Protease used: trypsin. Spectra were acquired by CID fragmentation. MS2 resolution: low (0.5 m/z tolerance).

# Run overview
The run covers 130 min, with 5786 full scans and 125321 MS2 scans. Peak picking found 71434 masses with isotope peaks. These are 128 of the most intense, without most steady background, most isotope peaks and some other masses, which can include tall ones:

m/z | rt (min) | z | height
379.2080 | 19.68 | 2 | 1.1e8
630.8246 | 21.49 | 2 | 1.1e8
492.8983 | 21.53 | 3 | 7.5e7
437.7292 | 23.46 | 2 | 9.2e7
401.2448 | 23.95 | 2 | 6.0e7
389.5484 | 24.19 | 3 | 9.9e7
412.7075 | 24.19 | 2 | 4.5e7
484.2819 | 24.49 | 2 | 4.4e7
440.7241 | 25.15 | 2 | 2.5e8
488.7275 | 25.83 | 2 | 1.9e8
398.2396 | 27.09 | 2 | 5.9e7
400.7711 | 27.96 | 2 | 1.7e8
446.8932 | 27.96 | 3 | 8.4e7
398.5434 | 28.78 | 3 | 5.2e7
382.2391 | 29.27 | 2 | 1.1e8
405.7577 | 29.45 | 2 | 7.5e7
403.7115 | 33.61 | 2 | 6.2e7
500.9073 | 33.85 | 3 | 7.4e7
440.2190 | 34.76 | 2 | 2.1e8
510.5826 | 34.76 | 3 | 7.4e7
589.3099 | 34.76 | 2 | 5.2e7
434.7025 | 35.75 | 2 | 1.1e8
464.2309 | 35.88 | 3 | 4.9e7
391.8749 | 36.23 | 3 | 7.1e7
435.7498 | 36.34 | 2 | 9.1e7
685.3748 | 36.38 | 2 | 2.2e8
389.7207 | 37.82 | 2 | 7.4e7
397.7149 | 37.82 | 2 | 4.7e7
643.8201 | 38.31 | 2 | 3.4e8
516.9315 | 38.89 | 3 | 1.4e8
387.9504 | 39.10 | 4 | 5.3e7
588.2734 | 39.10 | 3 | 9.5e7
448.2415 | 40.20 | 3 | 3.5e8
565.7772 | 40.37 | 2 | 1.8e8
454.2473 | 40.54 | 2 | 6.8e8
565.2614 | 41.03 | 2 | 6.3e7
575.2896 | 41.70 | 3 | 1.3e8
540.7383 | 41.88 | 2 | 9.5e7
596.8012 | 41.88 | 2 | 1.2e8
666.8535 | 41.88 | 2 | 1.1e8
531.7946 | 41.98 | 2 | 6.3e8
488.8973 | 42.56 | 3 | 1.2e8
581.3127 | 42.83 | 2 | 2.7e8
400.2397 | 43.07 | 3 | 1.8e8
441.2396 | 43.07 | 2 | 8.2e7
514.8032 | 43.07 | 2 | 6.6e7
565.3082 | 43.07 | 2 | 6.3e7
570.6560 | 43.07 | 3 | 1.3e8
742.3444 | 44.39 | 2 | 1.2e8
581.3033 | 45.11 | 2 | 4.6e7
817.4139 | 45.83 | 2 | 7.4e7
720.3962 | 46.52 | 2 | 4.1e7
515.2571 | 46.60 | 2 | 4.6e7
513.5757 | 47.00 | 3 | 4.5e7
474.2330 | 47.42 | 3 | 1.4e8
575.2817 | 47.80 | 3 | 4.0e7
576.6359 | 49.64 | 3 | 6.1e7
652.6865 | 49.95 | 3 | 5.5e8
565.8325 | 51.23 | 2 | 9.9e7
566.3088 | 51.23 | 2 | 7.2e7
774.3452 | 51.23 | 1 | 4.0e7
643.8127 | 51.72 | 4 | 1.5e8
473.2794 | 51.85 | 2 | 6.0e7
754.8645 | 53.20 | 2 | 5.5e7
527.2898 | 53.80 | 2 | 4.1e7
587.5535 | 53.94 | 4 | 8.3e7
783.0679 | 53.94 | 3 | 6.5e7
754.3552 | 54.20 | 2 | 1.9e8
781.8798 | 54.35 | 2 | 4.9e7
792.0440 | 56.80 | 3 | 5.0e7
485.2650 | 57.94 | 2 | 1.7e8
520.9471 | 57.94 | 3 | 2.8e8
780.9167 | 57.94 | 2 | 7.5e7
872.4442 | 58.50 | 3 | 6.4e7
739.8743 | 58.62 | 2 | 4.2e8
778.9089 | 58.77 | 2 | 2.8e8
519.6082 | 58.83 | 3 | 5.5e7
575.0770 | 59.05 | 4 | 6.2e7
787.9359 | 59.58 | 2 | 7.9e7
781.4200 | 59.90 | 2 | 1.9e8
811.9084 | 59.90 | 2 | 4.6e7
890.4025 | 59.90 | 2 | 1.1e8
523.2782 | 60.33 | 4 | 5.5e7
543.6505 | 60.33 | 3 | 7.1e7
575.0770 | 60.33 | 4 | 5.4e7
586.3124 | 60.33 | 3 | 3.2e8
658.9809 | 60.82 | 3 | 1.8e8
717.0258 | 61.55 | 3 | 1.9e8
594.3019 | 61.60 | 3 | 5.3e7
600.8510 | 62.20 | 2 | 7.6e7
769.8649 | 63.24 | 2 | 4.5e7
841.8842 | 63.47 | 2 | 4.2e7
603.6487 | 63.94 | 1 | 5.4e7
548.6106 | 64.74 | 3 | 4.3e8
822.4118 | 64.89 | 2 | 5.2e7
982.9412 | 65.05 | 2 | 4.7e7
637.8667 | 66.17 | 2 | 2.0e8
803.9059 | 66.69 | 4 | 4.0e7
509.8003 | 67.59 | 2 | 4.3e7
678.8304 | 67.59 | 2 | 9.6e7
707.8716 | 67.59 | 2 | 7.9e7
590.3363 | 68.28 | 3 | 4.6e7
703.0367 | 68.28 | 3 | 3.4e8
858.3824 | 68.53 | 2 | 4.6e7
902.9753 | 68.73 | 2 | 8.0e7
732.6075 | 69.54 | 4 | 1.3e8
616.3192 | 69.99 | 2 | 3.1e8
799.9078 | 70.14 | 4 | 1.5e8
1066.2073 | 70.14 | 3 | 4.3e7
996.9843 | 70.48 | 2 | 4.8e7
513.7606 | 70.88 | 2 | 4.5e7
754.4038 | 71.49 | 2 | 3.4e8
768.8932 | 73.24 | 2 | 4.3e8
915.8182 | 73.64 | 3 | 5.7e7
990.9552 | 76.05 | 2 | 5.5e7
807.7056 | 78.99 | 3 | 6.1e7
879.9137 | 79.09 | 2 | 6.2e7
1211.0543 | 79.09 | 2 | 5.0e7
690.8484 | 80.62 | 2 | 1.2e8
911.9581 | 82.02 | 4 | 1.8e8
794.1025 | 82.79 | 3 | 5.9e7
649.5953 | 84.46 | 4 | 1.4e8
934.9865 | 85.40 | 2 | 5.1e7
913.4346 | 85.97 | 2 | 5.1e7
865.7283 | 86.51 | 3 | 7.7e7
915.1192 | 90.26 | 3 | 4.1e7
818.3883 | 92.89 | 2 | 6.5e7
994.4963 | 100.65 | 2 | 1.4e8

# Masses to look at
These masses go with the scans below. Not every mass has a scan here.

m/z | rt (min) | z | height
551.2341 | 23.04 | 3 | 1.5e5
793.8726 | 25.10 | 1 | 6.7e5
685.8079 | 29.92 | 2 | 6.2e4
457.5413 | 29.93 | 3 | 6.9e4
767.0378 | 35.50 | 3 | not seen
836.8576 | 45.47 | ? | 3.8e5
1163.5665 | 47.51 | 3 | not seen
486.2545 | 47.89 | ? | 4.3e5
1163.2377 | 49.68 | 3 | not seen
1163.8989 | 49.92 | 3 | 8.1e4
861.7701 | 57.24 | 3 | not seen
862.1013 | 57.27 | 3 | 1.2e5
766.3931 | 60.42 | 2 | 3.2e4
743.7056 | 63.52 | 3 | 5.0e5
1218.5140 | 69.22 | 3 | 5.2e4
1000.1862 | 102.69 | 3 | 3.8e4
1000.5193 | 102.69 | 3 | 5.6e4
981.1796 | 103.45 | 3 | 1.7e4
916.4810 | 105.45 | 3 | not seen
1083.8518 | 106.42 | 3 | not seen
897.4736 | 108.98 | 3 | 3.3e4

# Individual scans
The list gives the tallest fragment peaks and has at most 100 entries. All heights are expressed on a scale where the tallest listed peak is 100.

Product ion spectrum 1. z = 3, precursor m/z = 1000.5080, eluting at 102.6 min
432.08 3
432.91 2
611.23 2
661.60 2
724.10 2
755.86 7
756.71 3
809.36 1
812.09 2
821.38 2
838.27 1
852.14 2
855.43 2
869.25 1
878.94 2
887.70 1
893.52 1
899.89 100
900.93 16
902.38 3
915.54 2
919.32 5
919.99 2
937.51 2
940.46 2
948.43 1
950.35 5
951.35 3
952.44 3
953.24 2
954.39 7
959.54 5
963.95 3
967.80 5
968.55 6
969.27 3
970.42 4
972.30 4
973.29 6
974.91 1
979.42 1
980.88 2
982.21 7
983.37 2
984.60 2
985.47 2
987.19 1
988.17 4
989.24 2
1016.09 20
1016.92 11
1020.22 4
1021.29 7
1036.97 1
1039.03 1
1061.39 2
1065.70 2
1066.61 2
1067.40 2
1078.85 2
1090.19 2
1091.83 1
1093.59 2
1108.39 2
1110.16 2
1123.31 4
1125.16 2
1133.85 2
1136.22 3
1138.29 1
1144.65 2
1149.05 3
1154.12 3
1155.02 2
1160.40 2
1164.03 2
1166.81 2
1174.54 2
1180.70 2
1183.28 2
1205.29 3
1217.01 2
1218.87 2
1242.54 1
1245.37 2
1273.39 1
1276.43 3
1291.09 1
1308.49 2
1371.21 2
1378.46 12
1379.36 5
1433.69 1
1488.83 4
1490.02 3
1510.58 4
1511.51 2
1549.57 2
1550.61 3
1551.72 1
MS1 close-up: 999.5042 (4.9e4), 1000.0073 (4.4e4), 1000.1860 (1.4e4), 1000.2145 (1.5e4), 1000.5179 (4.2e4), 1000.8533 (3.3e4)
Ion assignments: nothing assigned
Leading candidate: no peptide assigned

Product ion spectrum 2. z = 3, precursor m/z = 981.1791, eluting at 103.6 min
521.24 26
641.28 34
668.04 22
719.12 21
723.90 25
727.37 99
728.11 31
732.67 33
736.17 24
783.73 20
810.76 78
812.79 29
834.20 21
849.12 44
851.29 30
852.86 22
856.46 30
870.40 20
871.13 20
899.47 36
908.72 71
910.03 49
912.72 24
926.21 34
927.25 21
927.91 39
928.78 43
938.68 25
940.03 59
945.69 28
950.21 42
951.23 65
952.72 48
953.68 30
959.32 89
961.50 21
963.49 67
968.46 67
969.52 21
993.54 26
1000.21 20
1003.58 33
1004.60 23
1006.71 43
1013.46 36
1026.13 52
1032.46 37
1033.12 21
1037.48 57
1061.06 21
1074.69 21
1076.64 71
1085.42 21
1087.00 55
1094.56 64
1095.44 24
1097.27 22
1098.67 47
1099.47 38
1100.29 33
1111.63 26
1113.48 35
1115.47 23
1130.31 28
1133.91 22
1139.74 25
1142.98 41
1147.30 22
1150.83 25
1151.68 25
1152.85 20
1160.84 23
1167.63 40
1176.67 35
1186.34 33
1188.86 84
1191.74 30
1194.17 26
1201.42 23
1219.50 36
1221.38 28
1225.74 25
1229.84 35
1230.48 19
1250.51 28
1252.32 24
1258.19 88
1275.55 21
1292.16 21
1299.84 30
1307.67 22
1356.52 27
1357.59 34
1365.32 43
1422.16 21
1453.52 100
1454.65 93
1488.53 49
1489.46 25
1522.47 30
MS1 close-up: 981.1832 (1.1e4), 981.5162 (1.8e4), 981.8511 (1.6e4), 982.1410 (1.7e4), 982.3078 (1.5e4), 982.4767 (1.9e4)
Ion assignments: b6 = 641.28 | y14^2 = 783.73 | y15^2 = 812.79 | b8-18 = 851.29 | b9 = 968.46 | b9 M+1 = 969.52 | y21^2 = 1094.56 | y22^2 = 1150.83 | b23^2 = 1188.86 | b12 = 1219.50 | y24^2 = 1258.19 | y25^2 = 1307.67 | y12 = 1356.52 | y13 = 1453.52 | y13 M+1 = 1454.65
Leading candidate: TIIVDVLDVPGPVGIPFLSDNLTNDSCK [80%]

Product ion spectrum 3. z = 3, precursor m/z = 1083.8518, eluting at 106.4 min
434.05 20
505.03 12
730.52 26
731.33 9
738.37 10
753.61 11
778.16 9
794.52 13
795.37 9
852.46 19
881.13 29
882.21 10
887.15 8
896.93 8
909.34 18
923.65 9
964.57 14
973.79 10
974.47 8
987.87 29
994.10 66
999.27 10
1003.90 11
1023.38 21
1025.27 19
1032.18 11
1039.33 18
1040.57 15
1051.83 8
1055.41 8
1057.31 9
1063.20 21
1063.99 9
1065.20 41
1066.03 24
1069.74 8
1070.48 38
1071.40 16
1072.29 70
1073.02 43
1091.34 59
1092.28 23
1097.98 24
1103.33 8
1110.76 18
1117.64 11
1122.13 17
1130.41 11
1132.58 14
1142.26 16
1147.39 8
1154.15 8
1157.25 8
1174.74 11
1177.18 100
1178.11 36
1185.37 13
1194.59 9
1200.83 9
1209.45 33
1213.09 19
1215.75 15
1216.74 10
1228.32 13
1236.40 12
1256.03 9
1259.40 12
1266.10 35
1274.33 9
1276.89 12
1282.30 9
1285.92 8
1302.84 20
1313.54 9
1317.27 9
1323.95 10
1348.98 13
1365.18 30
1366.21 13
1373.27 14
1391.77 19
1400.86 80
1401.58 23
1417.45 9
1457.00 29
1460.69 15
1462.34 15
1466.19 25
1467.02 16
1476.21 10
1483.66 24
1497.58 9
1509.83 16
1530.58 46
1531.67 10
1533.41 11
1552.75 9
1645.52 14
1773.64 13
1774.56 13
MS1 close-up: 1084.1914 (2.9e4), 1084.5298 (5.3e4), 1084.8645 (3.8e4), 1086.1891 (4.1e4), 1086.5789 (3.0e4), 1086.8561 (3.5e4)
Ion assignments: y3 = 434.05 | y14^2 = 852.46 | y15^2 = 909.34 | y8 = 974.47 | y17^2 = 987.87 | b9 = 994.10 | y18^2 = 1023.38 | b20-18^2 = 1065.20 | y19^2 = 1072.29 | y21^2 = 1177.18 | y23^2 = 1256.03 | y24^2 = 1313.54 | b25^2 = 1373.27 | y12 = 1460.69
Leading candidate: M(+15.99)YPTDDSAPLPAGTLDQPLFEVIQEAMQR [98%]

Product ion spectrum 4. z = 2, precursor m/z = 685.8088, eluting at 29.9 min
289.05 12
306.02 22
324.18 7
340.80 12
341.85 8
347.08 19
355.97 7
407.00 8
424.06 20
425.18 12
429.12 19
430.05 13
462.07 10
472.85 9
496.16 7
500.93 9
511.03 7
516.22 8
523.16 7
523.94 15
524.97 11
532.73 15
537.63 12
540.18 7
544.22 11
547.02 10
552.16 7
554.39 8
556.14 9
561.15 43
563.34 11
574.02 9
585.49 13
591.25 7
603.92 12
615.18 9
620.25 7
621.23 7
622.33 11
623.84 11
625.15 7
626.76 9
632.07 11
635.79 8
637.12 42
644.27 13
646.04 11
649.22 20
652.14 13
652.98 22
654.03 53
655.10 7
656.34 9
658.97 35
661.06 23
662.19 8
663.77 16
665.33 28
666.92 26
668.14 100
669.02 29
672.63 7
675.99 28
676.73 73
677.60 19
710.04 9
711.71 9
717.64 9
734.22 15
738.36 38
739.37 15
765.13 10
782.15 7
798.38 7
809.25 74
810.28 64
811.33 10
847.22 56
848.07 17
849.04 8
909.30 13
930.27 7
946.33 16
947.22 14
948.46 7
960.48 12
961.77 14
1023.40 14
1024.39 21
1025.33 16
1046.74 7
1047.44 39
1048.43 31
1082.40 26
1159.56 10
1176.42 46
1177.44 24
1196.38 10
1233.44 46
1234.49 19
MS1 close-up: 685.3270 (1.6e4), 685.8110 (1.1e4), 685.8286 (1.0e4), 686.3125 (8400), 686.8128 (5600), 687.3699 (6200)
Ion assignments: y2 = 289.05 | b3-18 = 306.02 | b3 = 324.18 | y6^2 = 424.06 | a5 = 496.16 | y4 = 547.02 | y5 = 661.06 | y5 M+1 = 662.19 | precursor-18^2 = 676.73 | y6 = 847.22 | y6 M+1 = 848.07 | y7 = 960.48 | y8 = 1047.44 | y8 M+1 = 1048.43 | b9 = 1082.40 | y9 = 1176.42 | y9 M+1 = 1177.44 | b10 = 1196.38 | y10 = 1233.44 | y10 M+1 = 1234.49
Leading candidate: HGESLWNQ(+0.98)ENR [85%] / HGESLWN(+0.98)QENR [5%] / HGESLWNQEN(+0.98)R [5%]

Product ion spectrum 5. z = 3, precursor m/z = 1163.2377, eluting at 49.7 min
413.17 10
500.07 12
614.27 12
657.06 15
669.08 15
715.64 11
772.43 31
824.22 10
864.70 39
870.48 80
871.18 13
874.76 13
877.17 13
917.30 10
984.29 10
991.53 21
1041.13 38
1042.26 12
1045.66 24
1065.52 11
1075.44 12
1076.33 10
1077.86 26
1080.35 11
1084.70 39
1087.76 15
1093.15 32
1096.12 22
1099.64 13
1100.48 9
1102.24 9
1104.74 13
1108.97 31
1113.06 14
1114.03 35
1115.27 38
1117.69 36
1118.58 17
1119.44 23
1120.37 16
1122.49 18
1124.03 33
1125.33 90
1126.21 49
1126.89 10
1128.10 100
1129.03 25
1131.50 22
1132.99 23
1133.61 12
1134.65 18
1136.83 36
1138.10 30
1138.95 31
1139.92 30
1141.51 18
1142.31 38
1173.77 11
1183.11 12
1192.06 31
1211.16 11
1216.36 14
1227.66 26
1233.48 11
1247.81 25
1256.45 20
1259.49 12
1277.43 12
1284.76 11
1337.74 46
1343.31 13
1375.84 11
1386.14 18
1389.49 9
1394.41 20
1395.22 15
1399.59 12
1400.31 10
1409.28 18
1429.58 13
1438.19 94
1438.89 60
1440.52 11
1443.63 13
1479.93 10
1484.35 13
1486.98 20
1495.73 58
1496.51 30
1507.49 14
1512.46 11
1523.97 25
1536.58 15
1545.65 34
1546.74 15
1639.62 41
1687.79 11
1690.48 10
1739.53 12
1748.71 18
Ion assignments: y14^2 = 715.64 | y15^2 = 772.43 | y17^2 = 870.48 | y19^2 = 991.53 | y20^2 = 1041.13 | b20^2 = 1065.52 | y21^2 = 1084.70 | y31^3 = 1093.15 | y22^2 = 1128.10 | y23^2 = 1192.06 | y12 = 1227.66 | b11 = 1233.48 | y24^2 = 1256.45 | y25^2 = 1337.74 | y14 = 1429.58 | y27^2 = 1438.19 | y28^2 = 1495.73 | b29^2 = 1523.97 | y29^2 = 1545.65 | y31^2 = 1639.62 | y32^2 = 1687.79 | b16 = 1748.71
Leading candidate: IPSTVDSNYQQSSVNQPVNAMSSQAANARPTPK [99%]

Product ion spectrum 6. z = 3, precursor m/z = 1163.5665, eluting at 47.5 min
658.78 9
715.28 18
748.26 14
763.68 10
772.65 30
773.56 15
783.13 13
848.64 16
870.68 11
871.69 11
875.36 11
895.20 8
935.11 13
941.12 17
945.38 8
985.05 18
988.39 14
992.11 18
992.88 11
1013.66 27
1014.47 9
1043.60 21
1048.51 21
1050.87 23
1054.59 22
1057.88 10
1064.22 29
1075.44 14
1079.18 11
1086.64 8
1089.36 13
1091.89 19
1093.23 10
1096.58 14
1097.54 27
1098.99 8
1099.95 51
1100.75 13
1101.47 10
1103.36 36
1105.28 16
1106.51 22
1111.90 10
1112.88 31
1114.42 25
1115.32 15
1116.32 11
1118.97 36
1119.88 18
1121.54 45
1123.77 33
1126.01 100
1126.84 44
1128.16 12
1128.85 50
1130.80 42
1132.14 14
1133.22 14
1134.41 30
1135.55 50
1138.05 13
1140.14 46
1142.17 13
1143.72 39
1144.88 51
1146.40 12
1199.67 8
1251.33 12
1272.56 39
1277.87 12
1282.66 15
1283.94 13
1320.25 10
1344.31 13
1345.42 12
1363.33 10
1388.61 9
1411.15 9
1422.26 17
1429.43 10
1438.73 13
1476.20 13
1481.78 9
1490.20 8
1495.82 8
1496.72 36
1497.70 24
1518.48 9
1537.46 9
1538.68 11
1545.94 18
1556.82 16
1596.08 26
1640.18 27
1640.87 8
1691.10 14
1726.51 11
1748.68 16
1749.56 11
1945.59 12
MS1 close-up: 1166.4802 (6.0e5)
Ion assignments: y18^2 = 935.11 | y19^2 = 992.11 | y32^3 = 1126.01 | y22^2 = 1128.85 | b24^2 = 1282.66 | y27^2 = 1438.73 | y29^2 = 1545.94 | b16 = 1748.68 | b16 M+1 = 1749.56
Leading candidate: IPSTVDSNYQQSSVNQPVN(+0.98)AMSSQAANARPTPK [35%] / IPSTVDSNYQQSSVNQ(+0.98)PVNAMSSQAANARPTPK [25%] / IPSTVDSNYQQSSVN(+0.98)QPVNAMSSQAANARPTPK [10%] / IPSTVDSNYQQSSVNQPVNAMSSQ(+0.98)AANARPTPK [5%]

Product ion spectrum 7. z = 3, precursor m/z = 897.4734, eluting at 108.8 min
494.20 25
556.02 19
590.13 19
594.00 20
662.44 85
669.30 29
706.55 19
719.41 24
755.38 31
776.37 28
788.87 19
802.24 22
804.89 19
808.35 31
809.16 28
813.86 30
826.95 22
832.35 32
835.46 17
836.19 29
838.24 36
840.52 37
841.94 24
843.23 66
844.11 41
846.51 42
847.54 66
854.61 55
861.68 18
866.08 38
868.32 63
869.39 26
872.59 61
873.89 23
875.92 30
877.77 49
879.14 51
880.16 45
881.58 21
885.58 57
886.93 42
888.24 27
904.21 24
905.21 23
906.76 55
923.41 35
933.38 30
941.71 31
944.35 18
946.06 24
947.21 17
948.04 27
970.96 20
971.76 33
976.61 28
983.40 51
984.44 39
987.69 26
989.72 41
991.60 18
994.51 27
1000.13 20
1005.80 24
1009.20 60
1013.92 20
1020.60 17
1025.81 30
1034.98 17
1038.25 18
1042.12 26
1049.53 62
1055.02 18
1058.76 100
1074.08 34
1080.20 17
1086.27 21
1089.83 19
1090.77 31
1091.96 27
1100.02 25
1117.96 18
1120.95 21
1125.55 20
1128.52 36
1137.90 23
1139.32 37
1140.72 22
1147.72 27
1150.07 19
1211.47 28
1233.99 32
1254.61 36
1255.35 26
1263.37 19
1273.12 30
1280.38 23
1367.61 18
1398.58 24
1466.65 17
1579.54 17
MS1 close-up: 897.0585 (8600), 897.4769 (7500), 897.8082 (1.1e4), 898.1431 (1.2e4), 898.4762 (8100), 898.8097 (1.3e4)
Ion assignments: y4 = 494.20 | b12^2 = 662.44 | b14^2 = 776.37 | b15^2 = 804.89 | b16^2 or y15^2 = 854.61 | y16^2 = 904.21 | y8 = 983.40 | y8 M+1 = 984.44 | b19^2 = 1049.53 | y10 or y20^2 = 1139.32 | b21-18^2 = 1147.72 | y11 = 1254.61 | b23^2 = 1273.12 | y12 = 1367.61 | y13 = 1466.65 | y14 = 1579.54
Leading candidate: IGRSEVELVQIVIDGVNYLVDCEK [99%]

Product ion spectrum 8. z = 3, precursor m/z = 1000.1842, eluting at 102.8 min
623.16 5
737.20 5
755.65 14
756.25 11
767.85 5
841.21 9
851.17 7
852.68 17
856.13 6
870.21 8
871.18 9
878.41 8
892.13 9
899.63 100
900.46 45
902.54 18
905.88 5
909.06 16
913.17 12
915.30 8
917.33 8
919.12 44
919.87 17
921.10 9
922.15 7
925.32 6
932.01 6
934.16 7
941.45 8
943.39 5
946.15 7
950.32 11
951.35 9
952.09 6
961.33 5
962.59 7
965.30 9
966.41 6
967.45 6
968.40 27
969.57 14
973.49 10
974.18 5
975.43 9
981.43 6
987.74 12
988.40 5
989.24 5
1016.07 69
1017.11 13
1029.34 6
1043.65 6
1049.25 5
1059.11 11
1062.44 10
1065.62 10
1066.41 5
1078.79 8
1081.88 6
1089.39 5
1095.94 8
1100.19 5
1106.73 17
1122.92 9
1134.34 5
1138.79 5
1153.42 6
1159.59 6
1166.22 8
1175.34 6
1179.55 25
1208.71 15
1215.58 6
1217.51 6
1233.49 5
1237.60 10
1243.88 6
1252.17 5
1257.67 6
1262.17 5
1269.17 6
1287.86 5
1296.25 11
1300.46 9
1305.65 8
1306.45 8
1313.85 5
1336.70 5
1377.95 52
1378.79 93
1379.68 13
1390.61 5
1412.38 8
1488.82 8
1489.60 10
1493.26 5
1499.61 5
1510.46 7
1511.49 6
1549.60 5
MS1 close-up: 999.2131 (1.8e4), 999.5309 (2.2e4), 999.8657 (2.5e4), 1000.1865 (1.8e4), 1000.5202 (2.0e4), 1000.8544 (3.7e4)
Ion assignments: y5 = 623.16 | y15^2 = 841.21 | b9 = 968.40 | b9 M+1 = 969.57 | y19^2 = 1016.07 | b10 or y20^2 = 1065.62 | y21^2 or b11 = 1122.92 | y10 = 1153.42 | y22^2 = 1179.55 | b15 = 1488.82
Leading candidate: TIIVDVLDVPGPVGIPFLSDNLTNDSC(+57.02)K [90%]

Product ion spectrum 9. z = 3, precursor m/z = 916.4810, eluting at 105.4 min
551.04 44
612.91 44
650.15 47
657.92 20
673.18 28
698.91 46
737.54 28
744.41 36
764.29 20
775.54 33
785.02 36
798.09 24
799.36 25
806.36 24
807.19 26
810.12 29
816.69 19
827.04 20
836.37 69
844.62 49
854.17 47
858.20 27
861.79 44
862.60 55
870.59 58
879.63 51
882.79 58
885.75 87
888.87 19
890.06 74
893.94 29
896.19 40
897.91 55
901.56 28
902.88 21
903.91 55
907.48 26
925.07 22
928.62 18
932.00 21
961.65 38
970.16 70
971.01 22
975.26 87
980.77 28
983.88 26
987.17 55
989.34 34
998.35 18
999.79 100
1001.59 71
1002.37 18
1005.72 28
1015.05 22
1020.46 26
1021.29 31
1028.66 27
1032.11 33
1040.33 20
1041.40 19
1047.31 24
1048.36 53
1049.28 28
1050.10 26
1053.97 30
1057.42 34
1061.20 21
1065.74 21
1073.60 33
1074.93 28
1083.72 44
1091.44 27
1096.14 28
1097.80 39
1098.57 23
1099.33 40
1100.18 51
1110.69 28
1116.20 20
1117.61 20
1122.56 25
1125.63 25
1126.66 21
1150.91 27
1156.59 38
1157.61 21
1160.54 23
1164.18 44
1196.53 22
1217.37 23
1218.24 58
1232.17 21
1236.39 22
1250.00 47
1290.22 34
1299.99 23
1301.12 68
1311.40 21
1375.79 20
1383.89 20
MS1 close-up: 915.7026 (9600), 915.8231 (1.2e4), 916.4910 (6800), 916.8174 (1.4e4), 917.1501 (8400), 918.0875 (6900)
Relative to scan 7, the neutral mass is about 57.02 Da heavier. Moved by the same mass: that scan's y4 to 551.04, y8 to 1040.33, y11 to 1311.40.
Ion assignments: y4 = 551.04 | b11^2 = 612.91 | y5 = 650.15 | y17^2 = 989.34 | y8 = 1040.33 | y18^2 = 1053.97 | b20^2 = 1099.33 | b21^2 = 1156.59 | y10 = 1196.53 | b23^2 = 1301.12 | y11 = 1311.40
Leading candidate: IGRSEVELVQIVIDGVNYLVDC(+57.02)EK [99%]

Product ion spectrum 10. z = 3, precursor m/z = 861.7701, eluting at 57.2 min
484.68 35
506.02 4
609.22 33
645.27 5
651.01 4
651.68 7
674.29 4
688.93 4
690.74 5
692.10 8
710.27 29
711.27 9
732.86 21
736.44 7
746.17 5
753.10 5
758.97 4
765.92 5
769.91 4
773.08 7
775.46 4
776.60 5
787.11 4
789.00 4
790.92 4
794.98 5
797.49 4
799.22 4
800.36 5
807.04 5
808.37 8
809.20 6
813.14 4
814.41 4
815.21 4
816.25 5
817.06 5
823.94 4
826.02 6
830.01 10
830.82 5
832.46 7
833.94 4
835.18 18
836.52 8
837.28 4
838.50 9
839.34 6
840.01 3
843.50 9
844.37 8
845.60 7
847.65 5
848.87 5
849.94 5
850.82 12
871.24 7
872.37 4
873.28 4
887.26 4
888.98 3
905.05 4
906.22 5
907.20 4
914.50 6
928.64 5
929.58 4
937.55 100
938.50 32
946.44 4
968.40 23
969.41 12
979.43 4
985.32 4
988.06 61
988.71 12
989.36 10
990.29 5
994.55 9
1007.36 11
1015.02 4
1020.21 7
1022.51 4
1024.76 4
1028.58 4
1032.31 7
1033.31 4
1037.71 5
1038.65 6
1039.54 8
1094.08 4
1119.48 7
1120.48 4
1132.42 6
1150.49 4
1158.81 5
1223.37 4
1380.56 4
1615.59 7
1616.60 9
Ion assignments: y9^2 = 484.68 | b6 = 609.22 | b14-18^2 or b7-18 = 692.10 | b7 = 710.27 | b7 M+1 = 711.27 | y14^2 = 732.86 | y8 = 871.24 | y8 M+1 = 872.37 | y17^2 = 888.98 | y18^2 = 937.55 | y9 = 968.40 | y9 M+1 = 969.41 | y19^2 = 988.06 | y21^2 = 1094.08 | b11 = 1119.48 | b11 M+1 = 1120.48 | b16 = 1615.59
Leading candidate: DSPPLVTPPQSPPSSQPPAMTQAPR [90%]

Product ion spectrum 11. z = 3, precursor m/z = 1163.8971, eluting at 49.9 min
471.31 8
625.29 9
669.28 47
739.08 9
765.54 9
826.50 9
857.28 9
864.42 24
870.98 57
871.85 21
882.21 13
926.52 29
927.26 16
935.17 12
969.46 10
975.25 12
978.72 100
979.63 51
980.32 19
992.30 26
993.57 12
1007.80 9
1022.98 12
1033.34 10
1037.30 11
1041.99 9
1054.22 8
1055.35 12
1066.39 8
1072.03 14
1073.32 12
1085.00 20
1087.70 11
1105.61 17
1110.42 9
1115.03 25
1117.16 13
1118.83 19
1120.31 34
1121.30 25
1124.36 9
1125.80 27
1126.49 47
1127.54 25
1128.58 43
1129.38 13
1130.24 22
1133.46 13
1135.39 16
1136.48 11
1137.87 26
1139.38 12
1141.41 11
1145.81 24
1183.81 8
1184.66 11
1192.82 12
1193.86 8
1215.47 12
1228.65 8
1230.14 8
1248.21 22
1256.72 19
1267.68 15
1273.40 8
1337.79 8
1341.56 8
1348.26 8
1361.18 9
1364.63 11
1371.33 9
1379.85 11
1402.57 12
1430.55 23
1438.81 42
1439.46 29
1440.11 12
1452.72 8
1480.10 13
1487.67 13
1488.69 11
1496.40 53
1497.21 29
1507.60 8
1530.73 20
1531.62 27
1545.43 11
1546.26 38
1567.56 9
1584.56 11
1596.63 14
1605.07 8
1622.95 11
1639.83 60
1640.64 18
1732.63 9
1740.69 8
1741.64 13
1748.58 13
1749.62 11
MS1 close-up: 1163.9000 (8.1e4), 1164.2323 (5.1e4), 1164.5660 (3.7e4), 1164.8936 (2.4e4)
Ion assignments: y6 = 669.28 | y17^2 = 870.98 | y9 = 926.52 | y18^2 = 935.17 | y10 = 1054.22 | y21^2 = 1085.00 | b10 = 1105.61 | y22^2 = 1128.58 | y11 = 1141.41 | y23^2 = 1192.82 | b11-18 = 1215.47 | y12 = 1228.65 | y24^2 = 1256.72 | y13-18 = 1341.56 | y14 = 1430.55 | y27^2 = 1438.81 | y28^2 = 1496.40 | y31^2 = 1639.83 | y17 = 1740.69 | b16 = 1748.58 | b16 M+1 = 1749.62
Leading candidate: IPSTVDSNYQQSSVNQPVNAMSSQAAN(+0.98)ARPTPK selected as M+1 [90%]

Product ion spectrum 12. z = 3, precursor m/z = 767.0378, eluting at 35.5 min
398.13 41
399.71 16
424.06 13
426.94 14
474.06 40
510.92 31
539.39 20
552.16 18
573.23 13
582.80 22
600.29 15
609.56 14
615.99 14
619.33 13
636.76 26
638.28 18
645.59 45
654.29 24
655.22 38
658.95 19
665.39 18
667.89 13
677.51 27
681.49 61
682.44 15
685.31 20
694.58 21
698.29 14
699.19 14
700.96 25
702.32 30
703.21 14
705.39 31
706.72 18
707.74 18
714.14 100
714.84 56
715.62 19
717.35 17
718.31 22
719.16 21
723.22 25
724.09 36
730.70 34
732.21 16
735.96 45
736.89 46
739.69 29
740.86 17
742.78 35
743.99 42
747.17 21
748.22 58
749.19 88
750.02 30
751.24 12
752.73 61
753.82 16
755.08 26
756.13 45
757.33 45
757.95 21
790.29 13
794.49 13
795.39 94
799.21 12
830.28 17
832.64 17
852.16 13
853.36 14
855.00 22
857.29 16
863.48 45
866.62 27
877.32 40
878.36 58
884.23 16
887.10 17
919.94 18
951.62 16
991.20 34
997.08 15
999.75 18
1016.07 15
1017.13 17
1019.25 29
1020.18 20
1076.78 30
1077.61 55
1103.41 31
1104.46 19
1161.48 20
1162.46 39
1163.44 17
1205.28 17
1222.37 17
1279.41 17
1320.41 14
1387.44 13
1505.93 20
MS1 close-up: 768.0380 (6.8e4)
Ion assignments: y9^2 = 426.94 | y11^2 = 510.92 | y13^2 = 582.80 | y7 = 698.29 | b18^2 = 724.09 | b19-18^2 = 743.99 | b19^2 = 752.73 | y8 = 795.39 | y21^2 = 887.10 | y12 = 1077.61 | b16 = 1279.41
Leading candidate: GEGGP(+15.99)P(+15.99)GVAGPP(+15.99)GGSGPAGPP(+15.99)GPQGVK [30%] / GEGGP(+15.99)P(+15.99)GVAGPP(+15.99)GGSGPAGPPGP(+15.99)QGVK [5%]

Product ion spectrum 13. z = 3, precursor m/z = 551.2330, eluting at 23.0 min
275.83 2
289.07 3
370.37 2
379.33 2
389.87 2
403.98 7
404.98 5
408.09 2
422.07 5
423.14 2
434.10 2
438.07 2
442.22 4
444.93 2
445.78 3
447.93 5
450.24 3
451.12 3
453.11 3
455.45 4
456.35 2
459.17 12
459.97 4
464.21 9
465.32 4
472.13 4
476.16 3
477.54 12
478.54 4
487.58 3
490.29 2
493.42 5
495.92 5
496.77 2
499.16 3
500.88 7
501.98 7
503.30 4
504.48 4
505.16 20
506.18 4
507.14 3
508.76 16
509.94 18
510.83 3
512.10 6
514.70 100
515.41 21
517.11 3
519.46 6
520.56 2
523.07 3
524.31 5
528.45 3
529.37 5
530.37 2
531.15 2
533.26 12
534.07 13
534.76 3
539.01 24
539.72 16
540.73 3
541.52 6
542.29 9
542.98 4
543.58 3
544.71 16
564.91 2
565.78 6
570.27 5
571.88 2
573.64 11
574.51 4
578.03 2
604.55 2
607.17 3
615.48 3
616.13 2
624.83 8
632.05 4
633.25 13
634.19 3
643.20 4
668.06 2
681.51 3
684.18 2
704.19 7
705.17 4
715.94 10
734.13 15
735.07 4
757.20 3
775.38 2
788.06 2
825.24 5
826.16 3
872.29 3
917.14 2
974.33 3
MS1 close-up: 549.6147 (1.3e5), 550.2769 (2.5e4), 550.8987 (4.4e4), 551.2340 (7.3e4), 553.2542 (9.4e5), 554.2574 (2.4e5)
Ion assignments: b7^2 = 459.17 | y4 = 505.16 | y4 M+1 = 506.18 | b8^2 = 509.94 | b4 = 512.10 | b9^2 = 573.64 | y5 = 633.25 | y5 M+1 = 634.19 | b5 = 643.20 | y6 = 734.13 | y6 M+1 = 735.07 | b6 = 757.20 | b7 = 917.14
Leading candidate: C(+57.02)HTIMNC(+57.02)TQTC(+57.02)PK selected as M+1 [85%]

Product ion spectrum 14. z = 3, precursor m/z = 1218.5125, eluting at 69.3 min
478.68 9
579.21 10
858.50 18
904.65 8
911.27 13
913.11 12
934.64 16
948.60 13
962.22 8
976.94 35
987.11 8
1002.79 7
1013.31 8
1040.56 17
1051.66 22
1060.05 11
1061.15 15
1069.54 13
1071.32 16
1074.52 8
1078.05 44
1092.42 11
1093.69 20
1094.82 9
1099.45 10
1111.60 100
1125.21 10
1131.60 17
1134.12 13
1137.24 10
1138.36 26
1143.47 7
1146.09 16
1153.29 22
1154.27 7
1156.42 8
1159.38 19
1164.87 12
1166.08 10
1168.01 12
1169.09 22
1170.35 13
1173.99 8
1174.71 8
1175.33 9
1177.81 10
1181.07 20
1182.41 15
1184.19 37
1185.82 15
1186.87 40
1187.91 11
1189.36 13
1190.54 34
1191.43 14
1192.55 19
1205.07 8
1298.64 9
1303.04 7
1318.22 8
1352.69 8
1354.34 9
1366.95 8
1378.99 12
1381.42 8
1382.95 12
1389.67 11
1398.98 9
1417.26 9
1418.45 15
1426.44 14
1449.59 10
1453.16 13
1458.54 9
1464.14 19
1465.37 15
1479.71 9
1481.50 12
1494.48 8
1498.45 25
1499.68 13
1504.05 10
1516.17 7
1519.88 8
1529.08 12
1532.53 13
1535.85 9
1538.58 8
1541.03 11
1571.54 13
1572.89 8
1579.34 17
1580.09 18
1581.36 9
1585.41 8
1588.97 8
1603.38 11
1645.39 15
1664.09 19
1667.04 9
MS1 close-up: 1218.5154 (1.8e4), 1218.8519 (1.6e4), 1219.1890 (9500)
Ion assignments: y5 = 579.21 | y8 = 911.27 | y17^2 = 934.64 | b19^2 = 1061.15 | y20^2 = 1078.05 | b27^2 = 1464.14 | b13 = 1498.45 | y14 = 1532.53 | b14-17 = 1538.58 | b29-18^2 = 1579.34
Leading candidate: YEGTWNNGLQDGYGTETYADGGTYQGQFTN(+0.98)GMR selected as M+1 [50%]

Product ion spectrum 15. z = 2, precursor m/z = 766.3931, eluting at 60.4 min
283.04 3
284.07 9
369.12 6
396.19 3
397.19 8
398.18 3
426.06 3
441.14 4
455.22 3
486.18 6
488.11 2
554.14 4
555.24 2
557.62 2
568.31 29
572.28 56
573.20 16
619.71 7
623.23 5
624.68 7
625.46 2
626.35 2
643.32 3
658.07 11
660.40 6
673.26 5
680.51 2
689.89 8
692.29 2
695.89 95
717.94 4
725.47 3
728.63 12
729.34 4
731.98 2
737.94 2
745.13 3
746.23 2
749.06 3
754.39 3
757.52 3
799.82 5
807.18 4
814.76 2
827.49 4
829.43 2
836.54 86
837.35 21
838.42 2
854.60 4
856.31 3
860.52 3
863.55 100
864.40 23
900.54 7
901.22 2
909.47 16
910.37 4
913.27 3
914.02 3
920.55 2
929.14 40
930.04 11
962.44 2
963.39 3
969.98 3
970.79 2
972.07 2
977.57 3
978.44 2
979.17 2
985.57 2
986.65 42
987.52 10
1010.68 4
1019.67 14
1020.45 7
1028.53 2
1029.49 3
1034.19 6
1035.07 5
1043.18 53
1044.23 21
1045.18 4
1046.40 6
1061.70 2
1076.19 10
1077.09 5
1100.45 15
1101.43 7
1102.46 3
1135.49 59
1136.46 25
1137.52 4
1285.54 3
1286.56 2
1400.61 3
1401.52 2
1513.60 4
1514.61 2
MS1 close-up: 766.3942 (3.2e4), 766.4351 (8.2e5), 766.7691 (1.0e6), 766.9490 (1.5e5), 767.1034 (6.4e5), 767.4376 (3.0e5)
Ion assignments: nothing assigned
Leading candidate: no confident match

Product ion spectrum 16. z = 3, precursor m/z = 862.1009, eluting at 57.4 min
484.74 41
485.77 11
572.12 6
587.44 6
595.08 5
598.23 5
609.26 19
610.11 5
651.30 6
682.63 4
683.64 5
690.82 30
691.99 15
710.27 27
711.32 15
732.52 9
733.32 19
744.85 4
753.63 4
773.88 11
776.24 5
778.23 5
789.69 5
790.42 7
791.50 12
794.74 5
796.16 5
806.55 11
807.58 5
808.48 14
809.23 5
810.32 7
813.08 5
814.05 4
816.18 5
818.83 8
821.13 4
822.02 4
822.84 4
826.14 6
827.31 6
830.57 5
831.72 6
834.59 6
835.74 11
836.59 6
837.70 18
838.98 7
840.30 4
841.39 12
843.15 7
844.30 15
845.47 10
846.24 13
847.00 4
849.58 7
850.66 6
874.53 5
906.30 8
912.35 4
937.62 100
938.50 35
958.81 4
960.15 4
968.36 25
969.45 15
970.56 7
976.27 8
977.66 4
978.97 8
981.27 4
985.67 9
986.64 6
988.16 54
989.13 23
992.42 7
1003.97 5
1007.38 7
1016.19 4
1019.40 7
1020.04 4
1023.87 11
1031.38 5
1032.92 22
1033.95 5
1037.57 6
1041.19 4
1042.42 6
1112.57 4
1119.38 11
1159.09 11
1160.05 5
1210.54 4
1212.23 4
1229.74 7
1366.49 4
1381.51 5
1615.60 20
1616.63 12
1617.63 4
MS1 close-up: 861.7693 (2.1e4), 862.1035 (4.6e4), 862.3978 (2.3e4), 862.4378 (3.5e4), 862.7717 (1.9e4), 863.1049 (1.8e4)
Ion assignments: y9^2 = 484.74 | y5 = 572.12 | b6 = 609.26 | b6 M+1 = 610.11 | b7 = 710.27 | b7 M+1 = 711.32 | y14^2 = 733.32 | y15^2 = 776.24 | b16^2 = 808.48 | y16^2 = 840.30 | y18^2 = 937.62 | y9 = 968.36 | y9 M+1 = 969.45 | y19^2 = 988.16 | y20^2 = 1037.57 | b11 = 1119.38 | b16 = 1615.60 | b16 M+1 = 1616.63
Leading candidate: DSPPLVTPPQSPPSSQPPAMTQAPR selected as M+1 [80%]

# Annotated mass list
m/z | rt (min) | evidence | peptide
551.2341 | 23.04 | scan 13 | C(+57.02)HTIMNC(+57.02)TQTC(+57.02)PK selected as M+1
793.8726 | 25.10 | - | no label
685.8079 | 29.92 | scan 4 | HGESLWNQ(+0.98)ENR (site uncertain)
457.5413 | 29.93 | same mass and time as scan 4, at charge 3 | HGESLWNQ(+0.98)ENR (site uncertain)
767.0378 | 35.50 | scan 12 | GEGGP(+15.99)P(+15.99)GVAGPP(+15.99)GGSGPAGPP(+15.99)GPQGVK (only a guess)
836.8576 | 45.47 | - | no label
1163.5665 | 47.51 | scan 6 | IPSTVDSNYQQSSVNQPVN(+0.98)AMSSQAANARPTPK (only a guess)
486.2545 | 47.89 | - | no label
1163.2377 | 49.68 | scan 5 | IPSTVDSNYQQSSVNQPVNAMSSQAANARPTPK
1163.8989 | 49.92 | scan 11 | IPSTVDSNYQQSSVNQPVNAMSSQAAN(+0.98)ARPTPK selected as M+1
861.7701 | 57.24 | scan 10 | DSPPLVTPPQSPPSSQPPAMTQAPR
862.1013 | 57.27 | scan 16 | DSPPLVTPPQSPPSSQPPAMTQAPR selected as M+1 (uncertain)
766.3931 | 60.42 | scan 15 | no label
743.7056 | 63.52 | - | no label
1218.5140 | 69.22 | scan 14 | YEGTWNNGLQDGYGTETYADGGTYQGQFTN(+0.98)GMR selected as M+1 (uncertain)
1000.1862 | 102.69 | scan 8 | TIIVDVLDVPGPVGIPFLSDNLTNDSC(+57.02)K
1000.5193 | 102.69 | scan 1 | no label
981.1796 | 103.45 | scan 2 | TIIVDVLDVPGPVGIPFLSDNLTNDSCK (uncertain)
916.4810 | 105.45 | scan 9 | IGRSEVELVQIVIDGVNYLVDC(+57.02)EK
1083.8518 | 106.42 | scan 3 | M(+15.99)YPTDDSAPLPAGTLDQPLFEVIQEAMQR
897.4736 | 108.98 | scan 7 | IGRSEVELVQIVIDGVNYLVDCEK